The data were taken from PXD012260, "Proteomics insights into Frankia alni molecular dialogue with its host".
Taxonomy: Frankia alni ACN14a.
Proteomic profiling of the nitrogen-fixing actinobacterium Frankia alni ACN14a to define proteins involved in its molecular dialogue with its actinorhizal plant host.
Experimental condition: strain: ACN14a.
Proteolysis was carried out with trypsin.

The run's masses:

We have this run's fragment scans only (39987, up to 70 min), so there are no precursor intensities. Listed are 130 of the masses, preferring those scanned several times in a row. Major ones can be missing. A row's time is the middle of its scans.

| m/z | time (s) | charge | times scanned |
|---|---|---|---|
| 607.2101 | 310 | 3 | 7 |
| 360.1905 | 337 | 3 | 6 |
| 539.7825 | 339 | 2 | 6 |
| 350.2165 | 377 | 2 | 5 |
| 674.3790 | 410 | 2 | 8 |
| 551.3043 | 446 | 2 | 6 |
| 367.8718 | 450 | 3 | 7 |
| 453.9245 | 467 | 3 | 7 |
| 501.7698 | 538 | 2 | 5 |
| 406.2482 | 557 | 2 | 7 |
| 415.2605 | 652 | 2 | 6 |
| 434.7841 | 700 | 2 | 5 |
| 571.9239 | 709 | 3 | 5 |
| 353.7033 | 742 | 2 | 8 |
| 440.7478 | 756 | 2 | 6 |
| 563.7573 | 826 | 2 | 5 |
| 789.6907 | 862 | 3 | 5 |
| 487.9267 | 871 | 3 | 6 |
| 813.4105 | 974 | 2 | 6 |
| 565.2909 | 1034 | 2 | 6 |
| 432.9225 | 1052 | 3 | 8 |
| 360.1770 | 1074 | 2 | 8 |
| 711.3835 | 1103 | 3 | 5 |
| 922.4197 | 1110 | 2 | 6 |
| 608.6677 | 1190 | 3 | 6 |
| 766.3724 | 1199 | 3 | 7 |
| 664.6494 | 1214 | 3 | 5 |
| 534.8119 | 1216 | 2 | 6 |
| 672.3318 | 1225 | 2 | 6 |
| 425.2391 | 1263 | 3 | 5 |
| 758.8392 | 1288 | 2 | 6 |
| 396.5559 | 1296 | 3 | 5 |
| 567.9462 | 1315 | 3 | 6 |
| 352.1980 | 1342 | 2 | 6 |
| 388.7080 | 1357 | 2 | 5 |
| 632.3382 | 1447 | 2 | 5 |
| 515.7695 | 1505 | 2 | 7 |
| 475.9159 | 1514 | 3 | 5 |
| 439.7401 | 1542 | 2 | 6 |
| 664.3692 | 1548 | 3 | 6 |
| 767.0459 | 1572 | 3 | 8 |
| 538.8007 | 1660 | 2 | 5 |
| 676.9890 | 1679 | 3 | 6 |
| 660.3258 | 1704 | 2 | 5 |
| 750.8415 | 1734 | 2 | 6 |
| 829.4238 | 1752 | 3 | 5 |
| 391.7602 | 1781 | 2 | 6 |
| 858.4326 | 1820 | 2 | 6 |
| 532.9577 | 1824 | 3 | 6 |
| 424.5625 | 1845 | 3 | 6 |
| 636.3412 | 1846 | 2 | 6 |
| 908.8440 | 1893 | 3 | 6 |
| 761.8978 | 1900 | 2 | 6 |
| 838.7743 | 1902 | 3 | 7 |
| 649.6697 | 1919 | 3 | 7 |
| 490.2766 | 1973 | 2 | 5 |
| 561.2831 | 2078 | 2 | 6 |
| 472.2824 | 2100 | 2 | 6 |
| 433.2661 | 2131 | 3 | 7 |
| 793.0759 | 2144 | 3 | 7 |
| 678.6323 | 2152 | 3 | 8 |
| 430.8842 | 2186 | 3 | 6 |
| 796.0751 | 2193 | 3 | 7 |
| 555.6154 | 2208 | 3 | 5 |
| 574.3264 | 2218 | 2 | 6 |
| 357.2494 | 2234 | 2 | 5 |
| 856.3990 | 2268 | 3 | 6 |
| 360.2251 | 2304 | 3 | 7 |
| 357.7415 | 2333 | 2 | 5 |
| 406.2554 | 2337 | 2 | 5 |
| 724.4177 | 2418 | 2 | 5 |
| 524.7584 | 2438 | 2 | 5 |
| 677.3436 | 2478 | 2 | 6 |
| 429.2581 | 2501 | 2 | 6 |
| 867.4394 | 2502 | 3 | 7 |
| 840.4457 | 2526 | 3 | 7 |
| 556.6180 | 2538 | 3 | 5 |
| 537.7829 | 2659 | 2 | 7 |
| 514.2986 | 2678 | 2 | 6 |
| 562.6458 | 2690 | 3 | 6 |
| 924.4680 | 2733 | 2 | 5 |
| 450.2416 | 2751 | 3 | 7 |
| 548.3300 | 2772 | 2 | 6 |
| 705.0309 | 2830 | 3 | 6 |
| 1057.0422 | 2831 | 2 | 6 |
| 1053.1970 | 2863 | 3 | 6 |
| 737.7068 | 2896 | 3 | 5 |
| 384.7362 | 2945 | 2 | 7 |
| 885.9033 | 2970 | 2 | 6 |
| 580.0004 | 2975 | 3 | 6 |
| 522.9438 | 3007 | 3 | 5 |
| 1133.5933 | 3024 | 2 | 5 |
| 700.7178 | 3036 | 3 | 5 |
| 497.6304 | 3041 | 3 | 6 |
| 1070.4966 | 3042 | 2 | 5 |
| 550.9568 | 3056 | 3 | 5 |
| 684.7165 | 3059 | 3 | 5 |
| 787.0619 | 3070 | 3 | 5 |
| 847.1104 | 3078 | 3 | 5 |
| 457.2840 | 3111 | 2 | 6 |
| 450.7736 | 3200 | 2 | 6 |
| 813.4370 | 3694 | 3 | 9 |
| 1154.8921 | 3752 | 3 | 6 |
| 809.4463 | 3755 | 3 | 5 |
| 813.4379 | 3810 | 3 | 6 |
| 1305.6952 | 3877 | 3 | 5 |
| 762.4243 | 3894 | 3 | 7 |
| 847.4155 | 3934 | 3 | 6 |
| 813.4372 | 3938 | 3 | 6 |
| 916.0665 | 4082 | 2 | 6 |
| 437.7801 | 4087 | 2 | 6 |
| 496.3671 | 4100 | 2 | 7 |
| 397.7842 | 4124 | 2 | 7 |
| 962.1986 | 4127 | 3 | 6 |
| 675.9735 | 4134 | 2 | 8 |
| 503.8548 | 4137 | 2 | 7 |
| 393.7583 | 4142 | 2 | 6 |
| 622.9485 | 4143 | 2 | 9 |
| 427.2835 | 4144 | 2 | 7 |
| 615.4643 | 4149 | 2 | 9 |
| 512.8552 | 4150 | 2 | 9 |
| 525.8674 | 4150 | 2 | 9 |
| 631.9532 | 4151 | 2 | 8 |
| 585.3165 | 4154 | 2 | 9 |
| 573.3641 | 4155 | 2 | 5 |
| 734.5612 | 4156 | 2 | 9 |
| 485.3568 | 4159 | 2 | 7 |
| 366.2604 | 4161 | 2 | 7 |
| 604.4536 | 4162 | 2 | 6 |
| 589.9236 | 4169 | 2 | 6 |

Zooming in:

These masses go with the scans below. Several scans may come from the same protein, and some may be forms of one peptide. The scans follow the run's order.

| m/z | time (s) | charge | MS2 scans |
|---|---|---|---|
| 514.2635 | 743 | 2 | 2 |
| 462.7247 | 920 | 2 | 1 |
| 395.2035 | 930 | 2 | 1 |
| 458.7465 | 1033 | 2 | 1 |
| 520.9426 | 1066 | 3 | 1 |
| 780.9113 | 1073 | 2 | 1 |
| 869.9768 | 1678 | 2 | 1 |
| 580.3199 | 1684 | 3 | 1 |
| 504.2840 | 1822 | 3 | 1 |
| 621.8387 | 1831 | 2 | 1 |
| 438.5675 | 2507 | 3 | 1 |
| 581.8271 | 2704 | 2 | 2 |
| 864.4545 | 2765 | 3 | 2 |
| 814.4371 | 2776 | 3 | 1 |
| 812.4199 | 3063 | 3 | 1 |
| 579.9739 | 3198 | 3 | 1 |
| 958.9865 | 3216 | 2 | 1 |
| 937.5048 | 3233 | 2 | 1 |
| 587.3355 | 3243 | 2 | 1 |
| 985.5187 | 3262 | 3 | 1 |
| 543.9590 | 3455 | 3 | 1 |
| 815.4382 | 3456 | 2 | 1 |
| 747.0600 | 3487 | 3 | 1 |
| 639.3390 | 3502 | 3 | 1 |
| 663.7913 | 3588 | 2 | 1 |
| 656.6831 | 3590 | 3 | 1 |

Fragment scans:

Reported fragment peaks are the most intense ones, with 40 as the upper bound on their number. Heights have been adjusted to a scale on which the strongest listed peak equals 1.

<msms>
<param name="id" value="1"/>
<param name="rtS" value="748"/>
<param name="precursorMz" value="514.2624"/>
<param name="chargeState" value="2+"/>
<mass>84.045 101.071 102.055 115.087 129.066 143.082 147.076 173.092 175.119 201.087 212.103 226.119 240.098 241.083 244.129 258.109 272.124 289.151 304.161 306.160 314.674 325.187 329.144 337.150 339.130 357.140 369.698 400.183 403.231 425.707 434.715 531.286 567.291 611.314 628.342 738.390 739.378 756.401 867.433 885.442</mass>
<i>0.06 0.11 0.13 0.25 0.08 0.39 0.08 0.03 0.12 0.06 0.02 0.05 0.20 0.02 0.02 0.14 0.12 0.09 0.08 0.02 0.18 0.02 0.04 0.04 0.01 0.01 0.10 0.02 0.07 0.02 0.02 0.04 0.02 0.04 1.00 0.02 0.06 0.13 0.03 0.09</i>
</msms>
Peak assignments: 175.119 is y1, 304.161 is y2, 403.231 is y3, 531.286 is y4, 628.342 is y5, 314.674 is y5++, 756.401 is y6, 885.442 is y7, 143.082 is b2, 272.124 is b3, 400.183 is b4, 611.314 is y5-NH3, 306.160 is y5-NH3++, 738.390 is y6-H2O, 739.378 is y6-NH3, 369.698 is y6-H2O++, 867.433 is y7-H2O, 434.715 is y7-NH3++, 115.087 is a2, 244.129 is a3, 173.092 is AE-CO internal, 201.087 is AE internal, 226.119 is QP internal, 240.098 is EQ-H2O internal, 258.109 is EQ internal, 325.187 is PQV internal, 329.144 is AEQ internal, 84.045 is imm E-H2O, 101.071 is imm Q, 102.055 is imm E
Call: AAEQPQVER 99%

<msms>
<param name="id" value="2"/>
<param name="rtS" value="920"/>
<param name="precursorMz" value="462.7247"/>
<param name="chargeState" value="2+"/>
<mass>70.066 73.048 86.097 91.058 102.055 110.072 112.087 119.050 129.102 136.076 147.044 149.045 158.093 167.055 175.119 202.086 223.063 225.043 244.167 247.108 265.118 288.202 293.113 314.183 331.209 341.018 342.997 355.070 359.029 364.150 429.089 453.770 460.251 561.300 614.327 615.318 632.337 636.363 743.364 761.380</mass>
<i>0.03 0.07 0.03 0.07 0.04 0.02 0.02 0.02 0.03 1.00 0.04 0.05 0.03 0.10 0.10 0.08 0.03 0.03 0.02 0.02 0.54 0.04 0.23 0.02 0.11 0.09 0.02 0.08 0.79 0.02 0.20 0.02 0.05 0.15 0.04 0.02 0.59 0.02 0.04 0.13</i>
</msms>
Peak assignments: 175.119 is y1, 331.209 is y3, 460.251 is y4, 561.300 is y5, 632.337 is y6, 761.380 is y7, 293.113 is b2, 364.150 is b3, 158.093 is y1-NH3, 314.183 is y3-NH3, 614.327 is y6-H2O, 743.364 is y7-H2O, 265.118 is a2, 102.055 is imm E, 112.087 is imm R-NH3, 136.076 is imm Y
Call: YEATEGVR 99%

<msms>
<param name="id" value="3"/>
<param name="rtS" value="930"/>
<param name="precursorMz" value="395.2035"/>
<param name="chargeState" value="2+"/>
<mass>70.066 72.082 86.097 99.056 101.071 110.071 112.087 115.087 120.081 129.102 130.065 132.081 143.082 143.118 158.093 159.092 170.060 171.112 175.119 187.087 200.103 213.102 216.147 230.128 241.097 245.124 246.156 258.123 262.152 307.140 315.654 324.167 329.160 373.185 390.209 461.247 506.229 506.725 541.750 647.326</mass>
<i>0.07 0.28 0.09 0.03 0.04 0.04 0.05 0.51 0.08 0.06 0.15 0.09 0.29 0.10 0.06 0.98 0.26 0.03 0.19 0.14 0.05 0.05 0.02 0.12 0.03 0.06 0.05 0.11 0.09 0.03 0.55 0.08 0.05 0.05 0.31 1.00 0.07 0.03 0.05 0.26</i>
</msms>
Peak assignments: 175.119 is y1, 262.152 is y2, 390.209 is y3, 461.247 is y4, 647.326 is y5, 324.167 is y5++, 143.082 is b2, 329.160 is b3, 158.093 is y1-NH3, 245.124 is y2-NH3, 373.185 is y3-NH3, 315.654 is y5-NH3++, 115.087 is a2, 200.103 is AQ internal, 230.128 is AW-CO internal, 258.123 is AW internal, 101.071 is imm Q, 112.087 is imm R-NH3, 159.092 is imm W
Call: AAWAQSR 99%

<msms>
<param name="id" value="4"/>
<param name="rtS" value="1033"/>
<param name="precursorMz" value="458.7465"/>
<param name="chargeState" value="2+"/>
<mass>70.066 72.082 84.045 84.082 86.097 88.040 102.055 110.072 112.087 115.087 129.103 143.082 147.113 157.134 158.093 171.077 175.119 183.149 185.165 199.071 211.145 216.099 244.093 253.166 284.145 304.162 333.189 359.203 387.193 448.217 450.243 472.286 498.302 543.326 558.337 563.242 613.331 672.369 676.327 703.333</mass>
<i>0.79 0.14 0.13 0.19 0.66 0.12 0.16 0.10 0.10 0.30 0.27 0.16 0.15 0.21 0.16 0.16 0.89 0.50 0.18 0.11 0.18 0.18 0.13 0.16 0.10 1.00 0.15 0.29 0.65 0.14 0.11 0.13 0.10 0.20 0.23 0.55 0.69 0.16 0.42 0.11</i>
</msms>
Peak assignments: 175.119 is y1, 304.162 is y2, 498.302 is b4, 613.331 is b5, 158.093 is y1-NH3, 253.166 is b2-NH3, 84.045 is imm E-H2O, 86.097 is imm L/I, 88.040 is imm D, 102.055 is imm E, 112.087 is imm R-NH3
Call: LRLDDER 85% / none of these 15%
Likely co-fragmented peptide: AAPLDDASR/2 at m/z 458.23, with 143.082 is b2, 333.189 is y3, 448.217 is y4, 563.242 is y5, 676.327 is y6

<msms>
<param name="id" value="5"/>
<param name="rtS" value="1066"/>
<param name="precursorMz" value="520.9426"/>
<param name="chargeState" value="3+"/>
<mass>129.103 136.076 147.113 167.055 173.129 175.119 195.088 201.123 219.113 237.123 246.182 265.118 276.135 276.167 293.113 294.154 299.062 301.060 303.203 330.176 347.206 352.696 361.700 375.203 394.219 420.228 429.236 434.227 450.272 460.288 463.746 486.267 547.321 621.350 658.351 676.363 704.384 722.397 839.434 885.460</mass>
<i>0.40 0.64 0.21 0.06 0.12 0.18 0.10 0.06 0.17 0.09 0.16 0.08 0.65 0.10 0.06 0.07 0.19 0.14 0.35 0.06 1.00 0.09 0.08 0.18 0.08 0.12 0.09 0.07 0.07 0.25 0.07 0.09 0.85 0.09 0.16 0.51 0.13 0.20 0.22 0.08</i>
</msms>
Peak assignments: 175.119 is y1, 276.167 is y2, 347.206 is y3, 460.288 is y4, 547.321 is y5, 676.363 is y6, 839.434 is y7, 394.219 is b4, 621.350 is b7, 722.397 is b8, 361.700 is b8++, 885.460 is b9, 330.176 is y3-NH3, 658.351 is y6-H2O, 704.384 is b8-H2O, 352.696 is b8-H2O++, 434.227 is b9-H2O++, 173.129 is SI-CO internal, 195.088 is GH internal, 201.123 is SI internal, 237.123 is TY-CO internal, 265.118 is TY internal, 293.113 is YE internal, 294.154 is GHV internal, 136.076 is imm Y
Call: AKGHVGATYESIATR 99%

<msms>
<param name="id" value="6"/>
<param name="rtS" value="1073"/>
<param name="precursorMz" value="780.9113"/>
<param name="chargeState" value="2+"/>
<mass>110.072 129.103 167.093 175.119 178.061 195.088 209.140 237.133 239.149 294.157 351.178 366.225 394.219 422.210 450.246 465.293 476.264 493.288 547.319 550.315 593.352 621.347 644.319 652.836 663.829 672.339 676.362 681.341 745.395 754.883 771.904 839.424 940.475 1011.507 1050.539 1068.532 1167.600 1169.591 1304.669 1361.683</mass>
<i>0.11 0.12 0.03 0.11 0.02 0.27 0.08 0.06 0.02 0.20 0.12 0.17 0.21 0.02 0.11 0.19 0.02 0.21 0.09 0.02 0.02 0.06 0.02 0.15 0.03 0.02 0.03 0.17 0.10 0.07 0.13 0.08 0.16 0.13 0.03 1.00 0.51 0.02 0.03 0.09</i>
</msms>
Same neutral mass as scan 5, in a different charge state and at about the same time. The peaks in common include scan 5's b4, b7, y1, y5, y6 and y7.
Peak assignments: 175.119 is y1, 547.319 is y5, 676.362 is y6, 839.424 is y7, 940.475 is y8, 1011.507 is y9, 1068.532 is y10, 1167.600 is y11, 1304.669 is y12, 652.836 is y12++, 1361.683 is y13, 681.341 is y13++, 745.395 is y14++, 394.219 is b4, 493.288 is b5, 550.315 is b6, 621.347 is b7, 644.319 is y12-NH3++, 672.339 is y13-H2O++, 239.149 is b3-H2O, 476.264 is b5-NH3, 366.225 is a4, 465.293 is a5, 593.352 is a7, 771.904 is parent-H2O++, 167.093 is GH-CO internal, 195.088 is GH internal, 209.140 is HV-CO internal, 237.133 is HV internal, 294.157 is GHV internal, 351.178 is GHVG internal, 110.072 is imm H
Call: AKGHVGATYESIATR 99%

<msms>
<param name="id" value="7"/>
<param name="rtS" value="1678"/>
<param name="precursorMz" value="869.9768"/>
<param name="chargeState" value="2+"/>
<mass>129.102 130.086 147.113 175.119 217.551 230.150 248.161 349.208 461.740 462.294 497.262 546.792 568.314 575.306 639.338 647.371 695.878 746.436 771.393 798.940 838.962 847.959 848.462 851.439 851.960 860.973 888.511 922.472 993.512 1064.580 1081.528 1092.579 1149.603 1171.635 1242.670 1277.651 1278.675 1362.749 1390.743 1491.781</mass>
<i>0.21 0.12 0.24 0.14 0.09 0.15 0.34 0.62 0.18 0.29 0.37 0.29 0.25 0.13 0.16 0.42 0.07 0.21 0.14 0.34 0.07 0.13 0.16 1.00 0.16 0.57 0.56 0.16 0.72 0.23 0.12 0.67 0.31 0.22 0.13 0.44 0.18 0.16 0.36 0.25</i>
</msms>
Peak assignments: 147.113 is y1, 248.161 is y2, 349.208 is y3, 462.294 is y4, 647.371 is y6, 746.436 is y7, 888.511 is y9, 1171.635 is y12, 1242.670 is y13, 798.940 is y16++, 568.314 is b6, 851.439 is b9, 922.472 is b10, 461.740 is b10++, 993.512 is b11, 497.262 is b11++, 1092.579 is b12, 546.792 is b12++, 1149.603 is b13, 575.306 is b13++, 1277.651 is b14, 639.338 is b14++, 1390.743 is b15, 695.878 is b15++, 1491.781 is b16, 129.102 is y1-H2O, 130.086 is y1-NH3, 230.150 is y2-H2O, 1064.580 is a12, 1362.749 is a15, 860.973 is parent-H2O++
Call: AAPTRAPADAAVGQLTTK 99%

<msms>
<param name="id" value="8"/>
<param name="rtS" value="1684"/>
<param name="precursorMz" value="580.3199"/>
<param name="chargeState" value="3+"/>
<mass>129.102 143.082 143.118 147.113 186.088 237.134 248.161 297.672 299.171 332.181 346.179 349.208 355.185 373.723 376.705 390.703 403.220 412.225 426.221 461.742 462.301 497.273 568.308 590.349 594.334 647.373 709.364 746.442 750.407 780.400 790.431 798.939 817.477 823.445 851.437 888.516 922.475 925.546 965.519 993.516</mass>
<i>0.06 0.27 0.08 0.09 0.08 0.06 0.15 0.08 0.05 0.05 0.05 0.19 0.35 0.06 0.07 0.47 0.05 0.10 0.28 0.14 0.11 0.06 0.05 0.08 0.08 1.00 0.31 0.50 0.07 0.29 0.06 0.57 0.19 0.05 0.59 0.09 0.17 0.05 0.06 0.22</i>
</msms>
The same neutral mass as scan 7, at another charge and at about the same time. Shared peaks include that scan's b11, y1, y2, y3, y6, y7, y9 and y16++.
Peak assignments: 147.113 is y1, 248.161 is y2, 349.208 is y3, 590.349 is y5, 647.373 is y6, 746.442 is y7, 373.723 is y7++, 817.477 is y8, 888.516 is y9, 750.407 is y15++, 798.939 is y16++, 143.082 is b2, 851.437 is b9, 426.221 is b9++, 922.475 is b10, 461.742 is b10++, 993.516 is b11, 129.102 is y1-H2O, 332.181 is y3-NH3, 790.431 is y16-NH3++, 823.445 is a9, 965.519 is a11, 186.088 is GQ internal, 299.171 is GQL internal, 594.334 is PTRAPA internal
Call: AAPTRAPADAAVGQLTTK 90% / AAPTRAPDAAAVGQLTTK 5%
Two adjacent residues could be the other way round.

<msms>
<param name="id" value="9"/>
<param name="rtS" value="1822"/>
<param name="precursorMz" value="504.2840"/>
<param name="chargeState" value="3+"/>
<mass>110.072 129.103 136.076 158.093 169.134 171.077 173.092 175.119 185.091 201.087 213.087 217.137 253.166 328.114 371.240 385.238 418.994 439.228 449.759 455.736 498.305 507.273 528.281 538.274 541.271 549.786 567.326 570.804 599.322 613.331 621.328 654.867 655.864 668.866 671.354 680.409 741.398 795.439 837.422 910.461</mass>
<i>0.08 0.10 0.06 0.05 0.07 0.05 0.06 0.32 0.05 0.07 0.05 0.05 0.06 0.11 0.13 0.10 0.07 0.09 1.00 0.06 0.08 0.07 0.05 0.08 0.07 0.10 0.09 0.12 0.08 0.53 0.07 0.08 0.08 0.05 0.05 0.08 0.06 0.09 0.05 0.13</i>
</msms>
Compared with scan 4, this peptide measures about 594.35 Da heavier. The peaks in common include that scan's b4, b5 and y1.
Peak assignments: 175.119 is y1, 371.240 is y3, 385.238 is y6++, 449.759 is y7++, 507.273 is y8++, 621.328 is y10++, 498.305 is b4, 613.331 is b5, 570.804 is b9++, 668.866 is b11++, 158.093 is y1-NH3, 253.166 is b2-NH3, 528.281 is ERIE internal
Call: LRLDDERIEPVR 99%

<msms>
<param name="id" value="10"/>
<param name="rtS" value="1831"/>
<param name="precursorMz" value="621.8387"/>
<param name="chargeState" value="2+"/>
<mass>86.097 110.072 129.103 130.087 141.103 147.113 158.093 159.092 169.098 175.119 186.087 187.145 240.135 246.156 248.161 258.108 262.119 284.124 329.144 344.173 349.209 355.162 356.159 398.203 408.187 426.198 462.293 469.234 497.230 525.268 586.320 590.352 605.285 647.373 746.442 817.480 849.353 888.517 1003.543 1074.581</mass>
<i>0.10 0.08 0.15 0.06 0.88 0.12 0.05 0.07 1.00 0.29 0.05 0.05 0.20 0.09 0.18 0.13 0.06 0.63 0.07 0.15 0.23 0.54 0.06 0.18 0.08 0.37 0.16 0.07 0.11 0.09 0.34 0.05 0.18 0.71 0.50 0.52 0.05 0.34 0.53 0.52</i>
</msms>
Against scan 8, this peptide measures about 496.28 Da lighter. Shared peaks include scan 8's y1, y2, y3, y5, y6, y7, y8 and y9. Shifted by that mass: scan 8's b9 to 355.162 (b4 here), b10 to 426.198 (b5 here).
Peak assignments: 147.113 is y1, 248.161 is y2, 349.209 is y3, 462.293 is y4, 590.352 is y5, 647.373 is y6, 746.442 is y7, 817.480 is y8, 888.517 is y9, 1003.543 is y10, 1074.581 is y11, 586.320 is y12++, 169.098 is b2, 240.135 is b3, 355.162 is b4, 426.198 is b5, 129.103 is y1-H2O, 130.087 is y1-NH3, 408.187 is b5-H2O, 141.103 is a2, 398.203 is a5, 158.093 is GQ-CO internal, 186.087 is GQ internal, 258.108 is ADA internal, 284.124 is PAD internal, 329.144 is ADAA internal, 525.268 is PADAAV internal, 86.097 is imm L/I
Call: APADAAVGQLTTK 99%

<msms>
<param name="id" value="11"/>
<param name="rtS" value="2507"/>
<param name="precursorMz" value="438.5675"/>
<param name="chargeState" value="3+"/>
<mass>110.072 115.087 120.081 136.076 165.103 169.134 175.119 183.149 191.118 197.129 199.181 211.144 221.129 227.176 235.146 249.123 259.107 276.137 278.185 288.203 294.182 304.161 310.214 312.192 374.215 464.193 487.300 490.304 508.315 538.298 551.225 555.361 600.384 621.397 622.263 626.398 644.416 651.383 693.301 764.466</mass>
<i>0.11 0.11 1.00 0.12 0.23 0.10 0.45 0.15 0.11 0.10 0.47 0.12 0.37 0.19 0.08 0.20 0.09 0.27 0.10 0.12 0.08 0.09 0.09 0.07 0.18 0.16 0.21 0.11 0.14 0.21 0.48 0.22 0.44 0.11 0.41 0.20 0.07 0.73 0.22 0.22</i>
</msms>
Peak assignments: 175.119 is y1, 304.161 is y2, 464.193 is y3, 551.225 is y4, 622.263 is y5, 693.301 is y6, 197.129 is b2, 310.214 is b3, 508.315 is b5, 621.397 is b6, 490.304 is b5-H2O, 169.134 is a2, 294.182 is LPT-H2O internal, 312.192 is LPT internal
Call: VPLPTLAASC(cam)ER 99%

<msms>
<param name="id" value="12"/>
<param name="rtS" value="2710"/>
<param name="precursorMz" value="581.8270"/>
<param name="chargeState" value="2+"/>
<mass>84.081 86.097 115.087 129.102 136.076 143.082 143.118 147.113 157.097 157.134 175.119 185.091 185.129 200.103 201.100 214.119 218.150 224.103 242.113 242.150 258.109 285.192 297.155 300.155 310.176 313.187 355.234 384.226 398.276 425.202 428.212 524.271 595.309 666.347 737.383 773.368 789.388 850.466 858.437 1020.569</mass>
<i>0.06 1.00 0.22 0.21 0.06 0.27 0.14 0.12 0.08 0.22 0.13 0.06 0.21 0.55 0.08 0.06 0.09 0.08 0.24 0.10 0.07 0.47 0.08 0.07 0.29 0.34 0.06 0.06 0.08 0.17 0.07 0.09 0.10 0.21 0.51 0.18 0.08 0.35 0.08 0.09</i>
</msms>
Peak assignments: 147.113 is y1, 310.176 is y2, 425.202 is y3, 524.271 is y4, 595.309 is y5, 666.347 is y6, 737.383 is y7, 850.466 is y8, 1020.569 is y10, 143.082 is b2, 200.103 is b3, 313.187 is b4, 129.102 is y1-H2O, 115.087 is a2, 285.192 is a4, 157.134 is IA-CO internal, 185.129 is IA internal, 214.119 is AAA internal, 242.150 is AGL internal, 355.234 is AGLI internal, 84.081 is imm K-NH3, 86.097 is imm L/I, 136.076 is imm Y
Call: AAGLIAAAVDYK 99%

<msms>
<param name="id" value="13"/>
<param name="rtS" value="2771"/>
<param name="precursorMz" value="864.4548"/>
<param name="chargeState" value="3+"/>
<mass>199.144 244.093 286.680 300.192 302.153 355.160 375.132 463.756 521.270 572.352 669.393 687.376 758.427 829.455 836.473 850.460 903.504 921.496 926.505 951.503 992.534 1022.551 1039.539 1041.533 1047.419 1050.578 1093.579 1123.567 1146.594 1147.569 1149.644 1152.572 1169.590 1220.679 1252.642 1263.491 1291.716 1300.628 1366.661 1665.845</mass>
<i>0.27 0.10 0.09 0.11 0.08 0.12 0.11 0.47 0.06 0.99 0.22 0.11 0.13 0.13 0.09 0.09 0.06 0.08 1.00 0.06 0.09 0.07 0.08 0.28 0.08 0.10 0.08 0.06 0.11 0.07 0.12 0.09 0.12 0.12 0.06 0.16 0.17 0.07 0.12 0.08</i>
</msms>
Peak assignments: 572.352 is y5, 286.680 is y5++, 687.376 is y6, 829.455 is y8, 926.505 is y9, 463.756 is y9++, 1041.533 is y10, 521.270 is y10++, 1169.590 is y11, 1300.628 is y12, 199.144 is b2, 300.192 is b3, 903.504 is b8, 1050.578 is b9, 1149.644 is b10, 1220.679 is b11, 1291.716 is b12, 1665.845 is b15, 1152.572 is y11-NH3, 244.093 is QD internal, 355.160 is DPAA internal, 375.132 is MQD internal
Call: VVTPQIHQFVAAMQDPAADPATKR 99%

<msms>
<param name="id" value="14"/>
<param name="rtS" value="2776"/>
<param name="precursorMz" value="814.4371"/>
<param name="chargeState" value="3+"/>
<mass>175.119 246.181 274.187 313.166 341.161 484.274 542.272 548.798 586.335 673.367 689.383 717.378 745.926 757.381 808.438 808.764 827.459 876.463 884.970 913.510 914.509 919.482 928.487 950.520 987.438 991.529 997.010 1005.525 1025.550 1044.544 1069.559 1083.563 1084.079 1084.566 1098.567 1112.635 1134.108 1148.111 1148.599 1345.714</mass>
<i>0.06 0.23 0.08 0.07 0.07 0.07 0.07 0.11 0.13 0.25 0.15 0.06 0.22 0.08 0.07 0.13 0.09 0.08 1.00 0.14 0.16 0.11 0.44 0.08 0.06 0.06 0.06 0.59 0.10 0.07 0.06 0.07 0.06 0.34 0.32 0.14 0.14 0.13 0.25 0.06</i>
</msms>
Peak assignments: 246.181 is y2, 586.335 is y5, 673.367 is y6, 1345.714 is y12, 950.520 is y17++, 542.272 is b5, 484.274 is b9++, 548.798 is b10++, 689.383 is b13++, 745.926 is b14++, 827.459 is b15++, 884.970 is b16++, 928.487 is b17++, 1005.525 is b19++, 1098.567 is b20++, 876.463 is b16-NH3++, 919.482 is b17-H2O++, 997.010 is b19-NH3++, 808.438 is parent-H2O+++, 808.764 is parent-NH3+++, 341.161 is PGW internal
Call: RQGAELGVREPIALYDSPGWVK 99%

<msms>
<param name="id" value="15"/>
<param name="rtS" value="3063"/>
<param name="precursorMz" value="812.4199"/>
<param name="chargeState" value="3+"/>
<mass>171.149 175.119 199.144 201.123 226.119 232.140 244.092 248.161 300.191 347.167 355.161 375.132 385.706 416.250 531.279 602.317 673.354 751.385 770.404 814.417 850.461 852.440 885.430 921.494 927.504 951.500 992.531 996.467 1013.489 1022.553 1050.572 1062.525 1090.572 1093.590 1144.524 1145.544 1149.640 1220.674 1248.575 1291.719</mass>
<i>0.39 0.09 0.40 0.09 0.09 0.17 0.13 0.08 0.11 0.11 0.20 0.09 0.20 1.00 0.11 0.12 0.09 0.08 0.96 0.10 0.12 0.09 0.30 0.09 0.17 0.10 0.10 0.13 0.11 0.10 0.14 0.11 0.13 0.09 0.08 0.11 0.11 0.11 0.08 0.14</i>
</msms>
Compared with scan 13, the neutral mass is about 156.10 Da lighter. The peaks in common include that scan's b2, b3, b9, b10, b11 and b12. Shifted by that mass, divided by the ion's charge: scan 13's y5 to 416.250 (y4 here), y6 to 531.279 (y5 here), y8 to 673.354 (y7 here), y9 to 770.404 (y8 here), y9++ to 385.706 (y8++ here).
Peak assignments: 248.161 is y2, 416.250 is y4, 531.279 is y5, 602.317 is y6, 673.354 is y7, 770.404 is y8, 385.706 is y8++, 885.430 is y9, 1013.489 is y10, 1144.524 is y11, 199.144 is b2, 300.191 is b3, 1050.572 is b9, 1149.640 is b10, 1220.674 is b11, 1291.719 is b12, 996.467 is y10-NH3, 171.149 is a2, 201.123 is VT internal, 226.119 is PQ internal, 244.092 is QD internal, 355.161 is DPAA internal, 375.132 is MQD internal, 751.385 is PQIHQF internal
Call: VVTPQIHQFVAAMQDPAADPATK 99%

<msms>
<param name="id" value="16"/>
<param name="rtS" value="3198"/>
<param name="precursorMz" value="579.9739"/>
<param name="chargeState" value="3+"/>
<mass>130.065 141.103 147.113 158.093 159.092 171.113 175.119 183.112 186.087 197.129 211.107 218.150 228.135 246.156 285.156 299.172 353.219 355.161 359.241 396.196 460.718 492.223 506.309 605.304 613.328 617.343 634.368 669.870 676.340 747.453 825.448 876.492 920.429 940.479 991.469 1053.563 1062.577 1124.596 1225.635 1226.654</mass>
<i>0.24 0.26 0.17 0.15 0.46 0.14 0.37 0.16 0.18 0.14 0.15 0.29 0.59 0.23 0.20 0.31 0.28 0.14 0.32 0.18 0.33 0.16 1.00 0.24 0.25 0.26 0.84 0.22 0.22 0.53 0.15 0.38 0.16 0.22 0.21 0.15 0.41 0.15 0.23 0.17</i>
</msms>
Peak assignments: 175.119 is y1, 246.156 is y2, 359.241 is y3, 506.309 is y4, 634.368 is y5, 747.453 is y6, 876.492 is y7, 1062.577 is y8, 676.340 is b6, 991.469 is b8, 158.093 is y1-NH3, 617.343 is y5-NH3, 141.103 is a2, 355.161 is PEQ internal, 492.223 is PEQH internal, 605.304 is PEQHL internal, 159.092 is imm W
Call: APEQHLWELQFIAR 99%
Likely co-fragmented peptide: INAVITALDHVELEAK/3 at m/z 579.32, with 147.113 is y1, 218.150 is y2, 228.135 is b2, 299.172 is b3, 825.448 is y7, 940.479 is y8, 1053.563 is y9, 1124.596 is y10

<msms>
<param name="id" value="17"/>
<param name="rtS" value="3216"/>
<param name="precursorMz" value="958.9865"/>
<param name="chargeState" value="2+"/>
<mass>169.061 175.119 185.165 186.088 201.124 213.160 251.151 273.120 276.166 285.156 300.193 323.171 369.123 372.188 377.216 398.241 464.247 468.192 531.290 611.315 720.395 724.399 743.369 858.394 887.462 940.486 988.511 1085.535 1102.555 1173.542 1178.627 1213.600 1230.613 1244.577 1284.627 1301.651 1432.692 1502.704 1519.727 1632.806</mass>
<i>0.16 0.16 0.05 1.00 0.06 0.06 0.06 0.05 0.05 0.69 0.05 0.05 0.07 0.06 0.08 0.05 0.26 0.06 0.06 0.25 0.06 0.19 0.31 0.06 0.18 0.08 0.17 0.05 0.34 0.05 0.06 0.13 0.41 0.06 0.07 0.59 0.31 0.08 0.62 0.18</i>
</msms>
Peak assignments: 175.119 is y1, 276.166 is y2, 377.216 is y3, 464.247 is y4, 611.315 is y5, 724.399 is y6, 887.462 is y7, 988.511 is y8, 1102.555 is y9, 1230.613 is y10, 1301.651 is y11, 1432.692 is y12, 1519.727 is y13, 1632.806 is y14, 186.088 is b2, 285.156 is b3, 398.241 is b4, 1085.535 is y9-NH3, 1284.627 is y11-NH3, 1502.704 is y13-NH3, 169.061 is b2-NH3, 185.165 is VL-CO internal, 201.124 is LS internal, 213.160 is VL internal, 300.193 is VLS internal
Call: GQVLSMAQNTYLFSTTR 90%

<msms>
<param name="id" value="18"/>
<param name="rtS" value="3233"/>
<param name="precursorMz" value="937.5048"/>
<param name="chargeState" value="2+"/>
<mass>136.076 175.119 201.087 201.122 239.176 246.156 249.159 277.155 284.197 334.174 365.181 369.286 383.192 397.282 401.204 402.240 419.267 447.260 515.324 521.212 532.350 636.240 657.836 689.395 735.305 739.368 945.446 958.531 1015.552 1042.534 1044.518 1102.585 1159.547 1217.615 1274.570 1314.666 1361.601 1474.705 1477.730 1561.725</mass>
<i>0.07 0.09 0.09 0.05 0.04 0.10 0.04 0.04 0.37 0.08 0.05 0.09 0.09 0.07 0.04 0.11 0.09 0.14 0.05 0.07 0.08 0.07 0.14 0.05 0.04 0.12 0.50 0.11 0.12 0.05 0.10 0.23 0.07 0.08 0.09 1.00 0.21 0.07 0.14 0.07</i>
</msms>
Peak assignments: 175.119 is y1, 689.395 is y7, 958.531 is y10, 1015.552 is y11, 1102.585 is y12, 1217.615 is y13, 1314.666 is y14, 657.836 is y14++, 1477.730 is y15, 739.368 is y15++, 284.197 is b3, 397.282 is b4, 369.286 is a4, 201.122 is SL internal, 249.159 is LY-CO internal, 277.155 is LY internal, 447.260 is GLLY internal, 136.076 is imm Y
Call: LGLLYPDSGPTAASLAATR 99%
Likely co-fragmented peptide: EALSLSDDVPLVDC(cam)DAR/2 at m/z 937.95, with 201.087 is b2, 246.156 is y2, 401.204 is b4, 521.212 is y4, 636.240 is y5, 735.305 is y6, 945.446 is y8, 1044.518 is y9, 1159.547 is y10, 1274.570 is y11, 1361.601 is y12, 1561.725 is y14

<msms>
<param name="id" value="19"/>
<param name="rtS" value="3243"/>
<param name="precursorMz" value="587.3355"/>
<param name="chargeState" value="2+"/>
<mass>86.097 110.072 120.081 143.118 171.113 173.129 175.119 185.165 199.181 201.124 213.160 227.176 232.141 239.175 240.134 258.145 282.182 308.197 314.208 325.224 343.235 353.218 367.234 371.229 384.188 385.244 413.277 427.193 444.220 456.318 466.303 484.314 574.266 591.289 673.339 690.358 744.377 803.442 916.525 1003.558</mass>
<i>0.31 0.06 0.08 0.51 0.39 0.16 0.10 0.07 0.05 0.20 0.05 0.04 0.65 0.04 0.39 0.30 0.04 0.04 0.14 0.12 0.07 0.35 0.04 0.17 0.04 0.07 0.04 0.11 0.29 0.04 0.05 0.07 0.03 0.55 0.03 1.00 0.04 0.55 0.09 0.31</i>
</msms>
Peak assignments: 175.119 is y1, 232.141 is y2, 444.220 is y4, 591.289 is y5, 690.358 is y6, 803.442 is y7, 916.525 is y8, 1003.558 is y9, 171.113 is b2, 258.145 is b3, 371.229 is b4, 484.314 is b5, 427.193 is y4-NH3, 574.266 is y5-NH3, 240.134 is b3-H2O, 353.218 is b4-H2O, 466.303 is b5-H2O, 143.118 is a2, 343.235 is a4, 456.318 is a5, 173.129 is SL-CO internal, 185.165 is IV-CO internal, 199.181 is LI-CO internal, 201.124 is SL internal, 213.160 is IV internal, 227.176 is LI internal, 314.208 is SLI internal, 413.277 is VSLI internal, 86.097 is imm L/I, 120.081 is imm F
Call: AVSLIVFPDGR 99%

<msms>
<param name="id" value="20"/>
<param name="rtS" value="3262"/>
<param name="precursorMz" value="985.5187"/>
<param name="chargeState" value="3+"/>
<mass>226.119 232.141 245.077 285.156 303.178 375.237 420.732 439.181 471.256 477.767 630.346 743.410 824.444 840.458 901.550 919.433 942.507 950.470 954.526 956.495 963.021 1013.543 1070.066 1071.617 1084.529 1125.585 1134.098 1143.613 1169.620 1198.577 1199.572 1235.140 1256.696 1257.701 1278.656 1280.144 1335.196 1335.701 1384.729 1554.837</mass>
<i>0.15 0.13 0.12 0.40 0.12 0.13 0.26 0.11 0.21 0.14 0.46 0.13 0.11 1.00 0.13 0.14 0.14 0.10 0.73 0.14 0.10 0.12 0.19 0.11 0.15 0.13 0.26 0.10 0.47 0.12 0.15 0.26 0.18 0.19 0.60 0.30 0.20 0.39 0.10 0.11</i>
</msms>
Peak assignments: 375.237 is y3, 942.507 is y9, 824.444 is y15++, 1070.066 is y19++, 1134.098 is y20++, 1169.620 is y21++, 1235.140 is y22++, 1278.656 is y23++, 1335.196 is y24++, 1384.729 is y25++, 285.156 is b3, 1125.585 is y20-NH3++, 226.119 is PGA internal, 1335.701 is y24++ iso1
Call: GQVLSMAQNTYLFSTTRIPGAVQDTVR isolated at M+1 90%

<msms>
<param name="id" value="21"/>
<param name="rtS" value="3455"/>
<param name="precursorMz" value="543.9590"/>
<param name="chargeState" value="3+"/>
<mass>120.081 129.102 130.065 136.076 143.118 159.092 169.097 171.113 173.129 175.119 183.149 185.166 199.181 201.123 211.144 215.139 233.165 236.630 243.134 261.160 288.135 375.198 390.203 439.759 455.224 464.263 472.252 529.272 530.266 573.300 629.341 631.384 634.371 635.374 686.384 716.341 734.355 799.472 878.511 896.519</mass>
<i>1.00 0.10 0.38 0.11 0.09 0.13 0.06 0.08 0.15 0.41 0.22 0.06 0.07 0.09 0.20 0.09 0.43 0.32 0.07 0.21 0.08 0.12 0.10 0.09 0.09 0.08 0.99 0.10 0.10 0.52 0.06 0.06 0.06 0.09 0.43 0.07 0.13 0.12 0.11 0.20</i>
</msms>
Peak assignments: 175.119 is y1, 375.198 is y3, 472.252 is y4, 236.630 is y4++, 573.300 is y5, 686.384 is y6, 799.472 is y7, 896.519 is y8, 261.160 is b2, 390.203 is b3, 734.355 is b6, 455.224 is y4-NH3, 878.511 is y8-H2O, 439.759 is y8-H2O++, 716.341 is b6-H2O, 233.165 is a2, 169.097 is AP internal, 183.149 is PL-CO internal, 211.144 is PL internal, 215.139 is LT internal, 243.134 is LE internal, 120.081 is imm F, 159.092 is imm W
Call: FLEWSAPLLTPAER 99%

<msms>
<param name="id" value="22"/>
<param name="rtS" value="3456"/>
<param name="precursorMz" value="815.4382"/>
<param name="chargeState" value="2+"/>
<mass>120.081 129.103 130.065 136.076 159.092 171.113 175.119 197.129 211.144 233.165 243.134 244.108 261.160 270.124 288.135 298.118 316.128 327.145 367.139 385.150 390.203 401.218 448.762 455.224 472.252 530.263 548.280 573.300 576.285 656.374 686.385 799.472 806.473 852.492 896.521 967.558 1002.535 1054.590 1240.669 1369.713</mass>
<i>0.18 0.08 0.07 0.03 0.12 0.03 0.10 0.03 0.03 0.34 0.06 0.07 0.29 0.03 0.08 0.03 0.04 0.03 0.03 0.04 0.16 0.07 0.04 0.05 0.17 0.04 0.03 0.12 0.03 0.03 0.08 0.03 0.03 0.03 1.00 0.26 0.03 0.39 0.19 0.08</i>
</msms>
Same neutral mass as scan 21, in a different charge state and at about the same time. The peaks in common include that scan's b2, b3, y1, y4, y5, y6, y7 and y8.
Peak assignments: 175.119 is y1, 472.252 is y4, 573.300 is y5, 686.385 is y6, 799.472 is y7, 896.521 is y8, 448.762 is y8++, 967.558 is y9, 1054.590 is y10, 1240.669 is y11, 1369.713 is y12, 261.160 is b2, 390.203 is b3, 576.285 is b4, 455.224 is y4-NH3, 233.165 is a2, 211.144 is PL internal, 243.134 is LE internal, 288.135 is EW-CO internal, 298.118 is EW-H2O internal, 316.128 is EW internal, 120.081 is imm F, 159.092 is imm W
Call: FLEWSAPLLTPAER 99%

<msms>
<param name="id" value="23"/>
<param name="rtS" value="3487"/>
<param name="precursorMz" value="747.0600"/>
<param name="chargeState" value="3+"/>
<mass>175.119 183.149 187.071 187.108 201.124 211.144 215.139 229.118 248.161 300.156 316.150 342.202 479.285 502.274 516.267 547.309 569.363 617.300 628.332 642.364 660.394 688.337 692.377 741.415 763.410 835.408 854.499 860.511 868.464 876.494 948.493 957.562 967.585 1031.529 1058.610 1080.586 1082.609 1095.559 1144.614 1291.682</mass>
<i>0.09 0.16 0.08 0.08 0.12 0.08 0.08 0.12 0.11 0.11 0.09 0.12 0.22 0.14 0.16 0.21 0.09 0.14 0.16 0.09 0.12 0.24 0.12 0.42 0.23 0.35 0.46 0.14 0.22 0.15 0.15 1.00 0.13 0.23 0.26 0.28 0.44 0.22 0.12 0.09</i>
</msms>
Peak assignments: 175.119 is y1, 502.274 is y5, 617.300 is y6, 688.337 is y7, 835.408 is y8, 948.493 is y9, 1095.559 is y10, 868.464 is b8, 1031.529 is b9, 516.267 is b9++, 1144.614 is b10, 1291.682 is b11
Call: DRIALNANYIFLFADNAAAR 90%
Likely co-fragmented peptide: GEVKDVLLLDVTPLSLGIETK/3 at m/z 747.10, with 187.071 is b2, 248.161 is y2, 547.309 is y5, 628.332 is b6, 660.394 is y6, 741.415 is b7, 854.499 is b8, 860.511 is y8, 957.562 is y9, 967.585 is b9, 1058.610 is y10, 1082.609 is b10

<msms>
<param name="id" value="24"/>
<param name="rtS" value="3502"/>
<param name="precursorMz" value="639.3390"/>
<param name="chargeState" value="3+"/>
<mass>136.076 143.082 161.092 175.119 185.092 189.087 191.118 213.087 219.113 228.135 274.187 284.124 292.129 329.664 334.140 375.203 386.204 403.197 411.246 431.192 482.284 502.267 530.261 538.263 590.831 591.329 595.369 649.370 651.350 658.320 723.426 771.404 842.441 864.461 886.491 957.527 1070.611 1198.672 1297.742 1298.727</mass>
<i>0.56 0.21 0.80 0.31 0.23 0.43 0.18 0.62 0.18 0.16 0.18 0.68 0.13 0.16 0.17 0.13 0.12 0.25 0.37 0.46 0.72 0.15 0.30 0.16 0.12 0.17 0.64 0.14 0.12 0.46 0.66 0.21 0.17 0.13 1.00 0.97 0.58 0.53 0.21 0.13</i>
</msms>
Peak assignments: 175.119 is y1, 274.187 is y2, 411.246 is y3, 482.284 is y4, 595.369 is y5, 723.426 is y6, 886.491 is y7, 957.527 is y8, 1070.611 is y9, 1198.672 is y10, 1297.742 is y11, 649.370 is y11++, 864.461 is y15++, 189.087 is b2, 591.329 is y10-NH3++, 161.092 is a2, 185.092 is SP internal, 191.118 is AF-CO internal, 213.087 is PD internal, 219.113 is AF internal, 228.135 is VQ internal, 284.124 is PDA internal, 292.129 is YQ internal, 334.140 is DAF internal, 375.203 is FVQ internal, 431.192 is PDAF internal, 530.261 is PDAFV internal, 658.320 is PDAFVQ internal, 136.076 is imm Y
Call: TSPDAFVQLAYQLAHVR 99%

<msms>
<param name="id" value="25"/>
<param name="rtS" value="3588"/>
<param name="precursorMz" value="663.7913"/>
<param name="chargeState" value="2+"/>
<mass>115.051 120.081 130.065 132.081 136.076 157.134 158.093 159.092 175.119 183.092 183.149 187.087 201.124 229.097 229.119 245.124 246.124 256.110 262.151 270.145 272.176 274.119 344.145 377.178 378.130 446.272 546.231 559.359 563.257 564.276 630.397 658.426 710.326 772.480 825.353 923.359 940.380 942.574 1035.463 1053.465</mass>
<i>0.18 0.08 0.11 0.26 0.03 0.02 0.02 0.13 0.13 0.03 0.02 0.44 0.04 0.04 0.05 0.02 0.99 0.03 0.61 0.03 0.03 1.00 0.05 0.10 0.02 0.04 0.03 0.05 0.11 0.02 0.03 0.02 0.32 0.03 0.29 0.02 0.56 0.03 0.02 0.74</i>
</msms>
Peak assignments: 175.119 is y1, 262.151 is y2, 377.178 is y3, 563.257 is y4, 710.326 is y5, 825.353 is y6, 940.380 is y7, 1053.465 is y8, 274.119 is b2, 158.093 is y1-NH3, 245.124 is y2-NH3, 546.231 is y4-NH3, 923.359 is y7-NH3, 1035.463 is y8-H2O, 256.110 is b2-H2O, 246.124 is a2, 201.124 is LD-CO internal, 229.119 is LD internal, 344.145 is LDD internal, 378.130 is DDF internal, 120.081 is imm F, 159.092 is imm W
Call: SWLDDFWDSR 99%

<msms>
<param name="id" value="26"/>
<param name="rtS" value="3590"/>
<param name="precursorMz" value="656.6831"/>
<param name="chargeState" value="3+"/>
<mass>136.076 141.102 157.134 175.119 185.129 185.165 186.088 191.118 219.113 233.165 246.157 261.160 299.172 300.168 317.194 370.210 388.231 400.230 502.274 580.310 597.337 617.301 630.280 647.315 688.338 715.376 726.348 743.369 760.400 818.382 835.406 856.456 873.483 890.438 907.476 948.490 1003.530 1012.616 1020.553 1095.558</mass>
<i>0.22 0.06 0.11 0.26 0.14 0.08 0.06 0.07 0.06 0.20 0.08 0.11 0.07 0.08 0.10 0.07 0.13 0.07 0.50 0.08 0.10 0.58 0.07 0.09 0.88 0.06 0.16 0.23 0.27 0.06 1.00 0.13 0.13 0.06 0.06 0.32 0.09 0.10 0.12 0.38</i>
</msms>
Against scan 23, the neutral mass is about 271.13 Da lighter. Recurring here: scan 23's y1, y5, y6, y7, y8, y9 and y10. Moved by the same mass: that scan's b8 to 597.337 (b6 here), b9 to 760.400 (b7 here), b10 to 873.483 (b8 here), b11 to 1020.553 (b9 here).
Peak assignments: 175.119 is y1, 246.157 is y2, 317.194 is y3, 388.231 is y4, 502.274 is y5, 617.301 is y6, 688.338 is y7, 835.406 is y8, 948.490 is y9, 1095.558 is y10, 185.129 is b2, 597.337 is b6, 760.400 is b7, 873.483 is b8, 1020.553 is b9, 300.168 is y3-NH3, 818.382 is y8-NH3, 580.310 is b6-NH3, 856.456 is b8-NH3, 1003.530 is b9-NH3, 157.134 is a2, 186.088 is NA internal, 191.118 is FA-CO internal, 219.113 is FA internal, 233.165 is IF-CO internal, 261.160 is IF internal, 299.172 is ALN internal, 370.210 is ALNA internal, 136.076 is imm Y
Call: IALNANYIFLFADNAAAR 99%

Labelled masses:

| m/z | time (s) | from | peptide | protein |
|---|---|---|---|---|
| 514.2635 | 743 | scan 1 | AAEQPQVER | Carnitine O-acetyltransferase (Q0RPS4) |
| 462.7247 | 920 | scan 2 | YEATEGVR | Carnitine O-acetyltransferase (Q0RPS4) |
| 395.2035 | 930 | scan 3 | AAWAQSR | Carnitine O-acetyltransferase (Q0RPS4) |
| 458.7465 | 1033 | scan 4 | LRLDDER | Carnitine O-acetyltransferase (Q0RPS4) |
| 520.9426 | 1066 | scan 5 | AKGHVGATYESIATR | Carnitine O-acetyltransferase (Q0RPS4) |
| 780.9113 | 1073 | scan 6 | AKGHVGATYESIATR | Carnitine O-acetyltransferase (Q0RPS4) |
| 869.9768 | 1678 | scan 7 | AAPTRAPADAAVGQLTTK | Carnitine O-acetyltransferase (Q0RPS4) |
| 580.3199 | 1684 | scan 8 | AAPTRAPADAAVGQLTTK | Carnitine O-acetyltransferase (Q0RPS4) |
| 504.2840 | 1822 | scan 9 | LRLDDERIEPVR | Carnitine O-acetyltransferase (Q0RPS4) |
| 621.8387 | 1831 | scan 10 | APADAAVGQLTTK | Carnitine O-acetyltransferase (Q0RPS4) |
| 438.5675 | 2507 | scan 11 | VPLPTLAASC(cam)ER | Carnitine O-acetyltransferase (Q0RPS4) |
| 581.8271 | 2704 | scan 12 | AAGLIAAAVDYK | Carnitine O-acetyltransferase (Q0RPS4) |
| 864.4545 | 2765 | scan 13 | VVTPQIHQFVAAMQDPAADPATKR | Carnitine O-acetyltransferase (Q0RPS4) |
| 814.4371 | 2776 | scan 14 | RQGAELGVREPIALYDSPGWVK | Carnitine O-acetyltransferase (Q0RPS4) |
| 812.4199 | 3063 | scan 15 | VVTPQIHQFVAAMQDPAADPATK | Carnitine O-acetyltransferase (Q0RPS4) |
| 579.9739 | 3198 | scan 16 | APEQHLWELQFIAR | Carnitine O-acetyltransferase (Q0RPS4) |
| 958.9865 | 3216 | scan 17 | GQVLSMAQNTYLFSTTR | Carnitine O-acetyltransferase (Q0RPS4) |
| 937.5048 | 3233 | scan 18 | LGLLYPDSGPTAASLAATR | Leu/Ile/Val-binding protein (LIV-BP) (Q0RJW3) |
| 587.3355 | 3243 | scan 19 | AVSLIVFPDGR | Carnitine O-acetyltransferase (Q0RPS4) |
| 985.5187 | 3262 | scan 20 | GQVLSMAQNTYLFSTTRIPGAVQDTVR isolated at M+1 | Carnitine O-acetyltransferase (Q0RPS4) |
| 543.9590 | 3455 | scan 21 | FLEWSAPLLTPAER | Carnitine O-acetyltransferase (Q0RPS4) |
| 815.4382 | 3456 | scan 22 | FLEWSAPLLTPAER | Carnitine O-acetyltransferase (Q0RPS4) |
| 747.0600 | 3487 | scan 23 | DRIALNANYIFLFADNAAAR | Carnitine O-acetyltransferase (Q0RPS4) |
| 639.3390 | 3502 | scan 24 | TSPDAFVQLAYQLAHVR | Carnitine O-acetyltransferase (Q0RPS4) |
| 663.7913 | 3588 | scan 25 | SWLDDFWDSR | Carnitine O-acetyltransferase (Q0RPS4) |
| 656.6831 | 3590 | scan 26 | IALNANYIFLFADNAAAR | Carnitine O-acetyltransferase (Q0RPS4) |

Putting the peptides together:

- Scans 1, 2, 3, 4, 5, 6, 7, 8, 9, 10, 11, 12, 13, 14, 15, 16, 17, 19, 20, 21, 22, 23, 24, 25 and 26: 22 peptides of Carnitine O-acetyltransferase (FRAAL1805, Q0RPS4). These scans cover residues 23-48, 75-92, 98-150, 153-179, 231-248, 251-257, 311-321, 414-445, 457-480 and 502-537 of its 616 residues.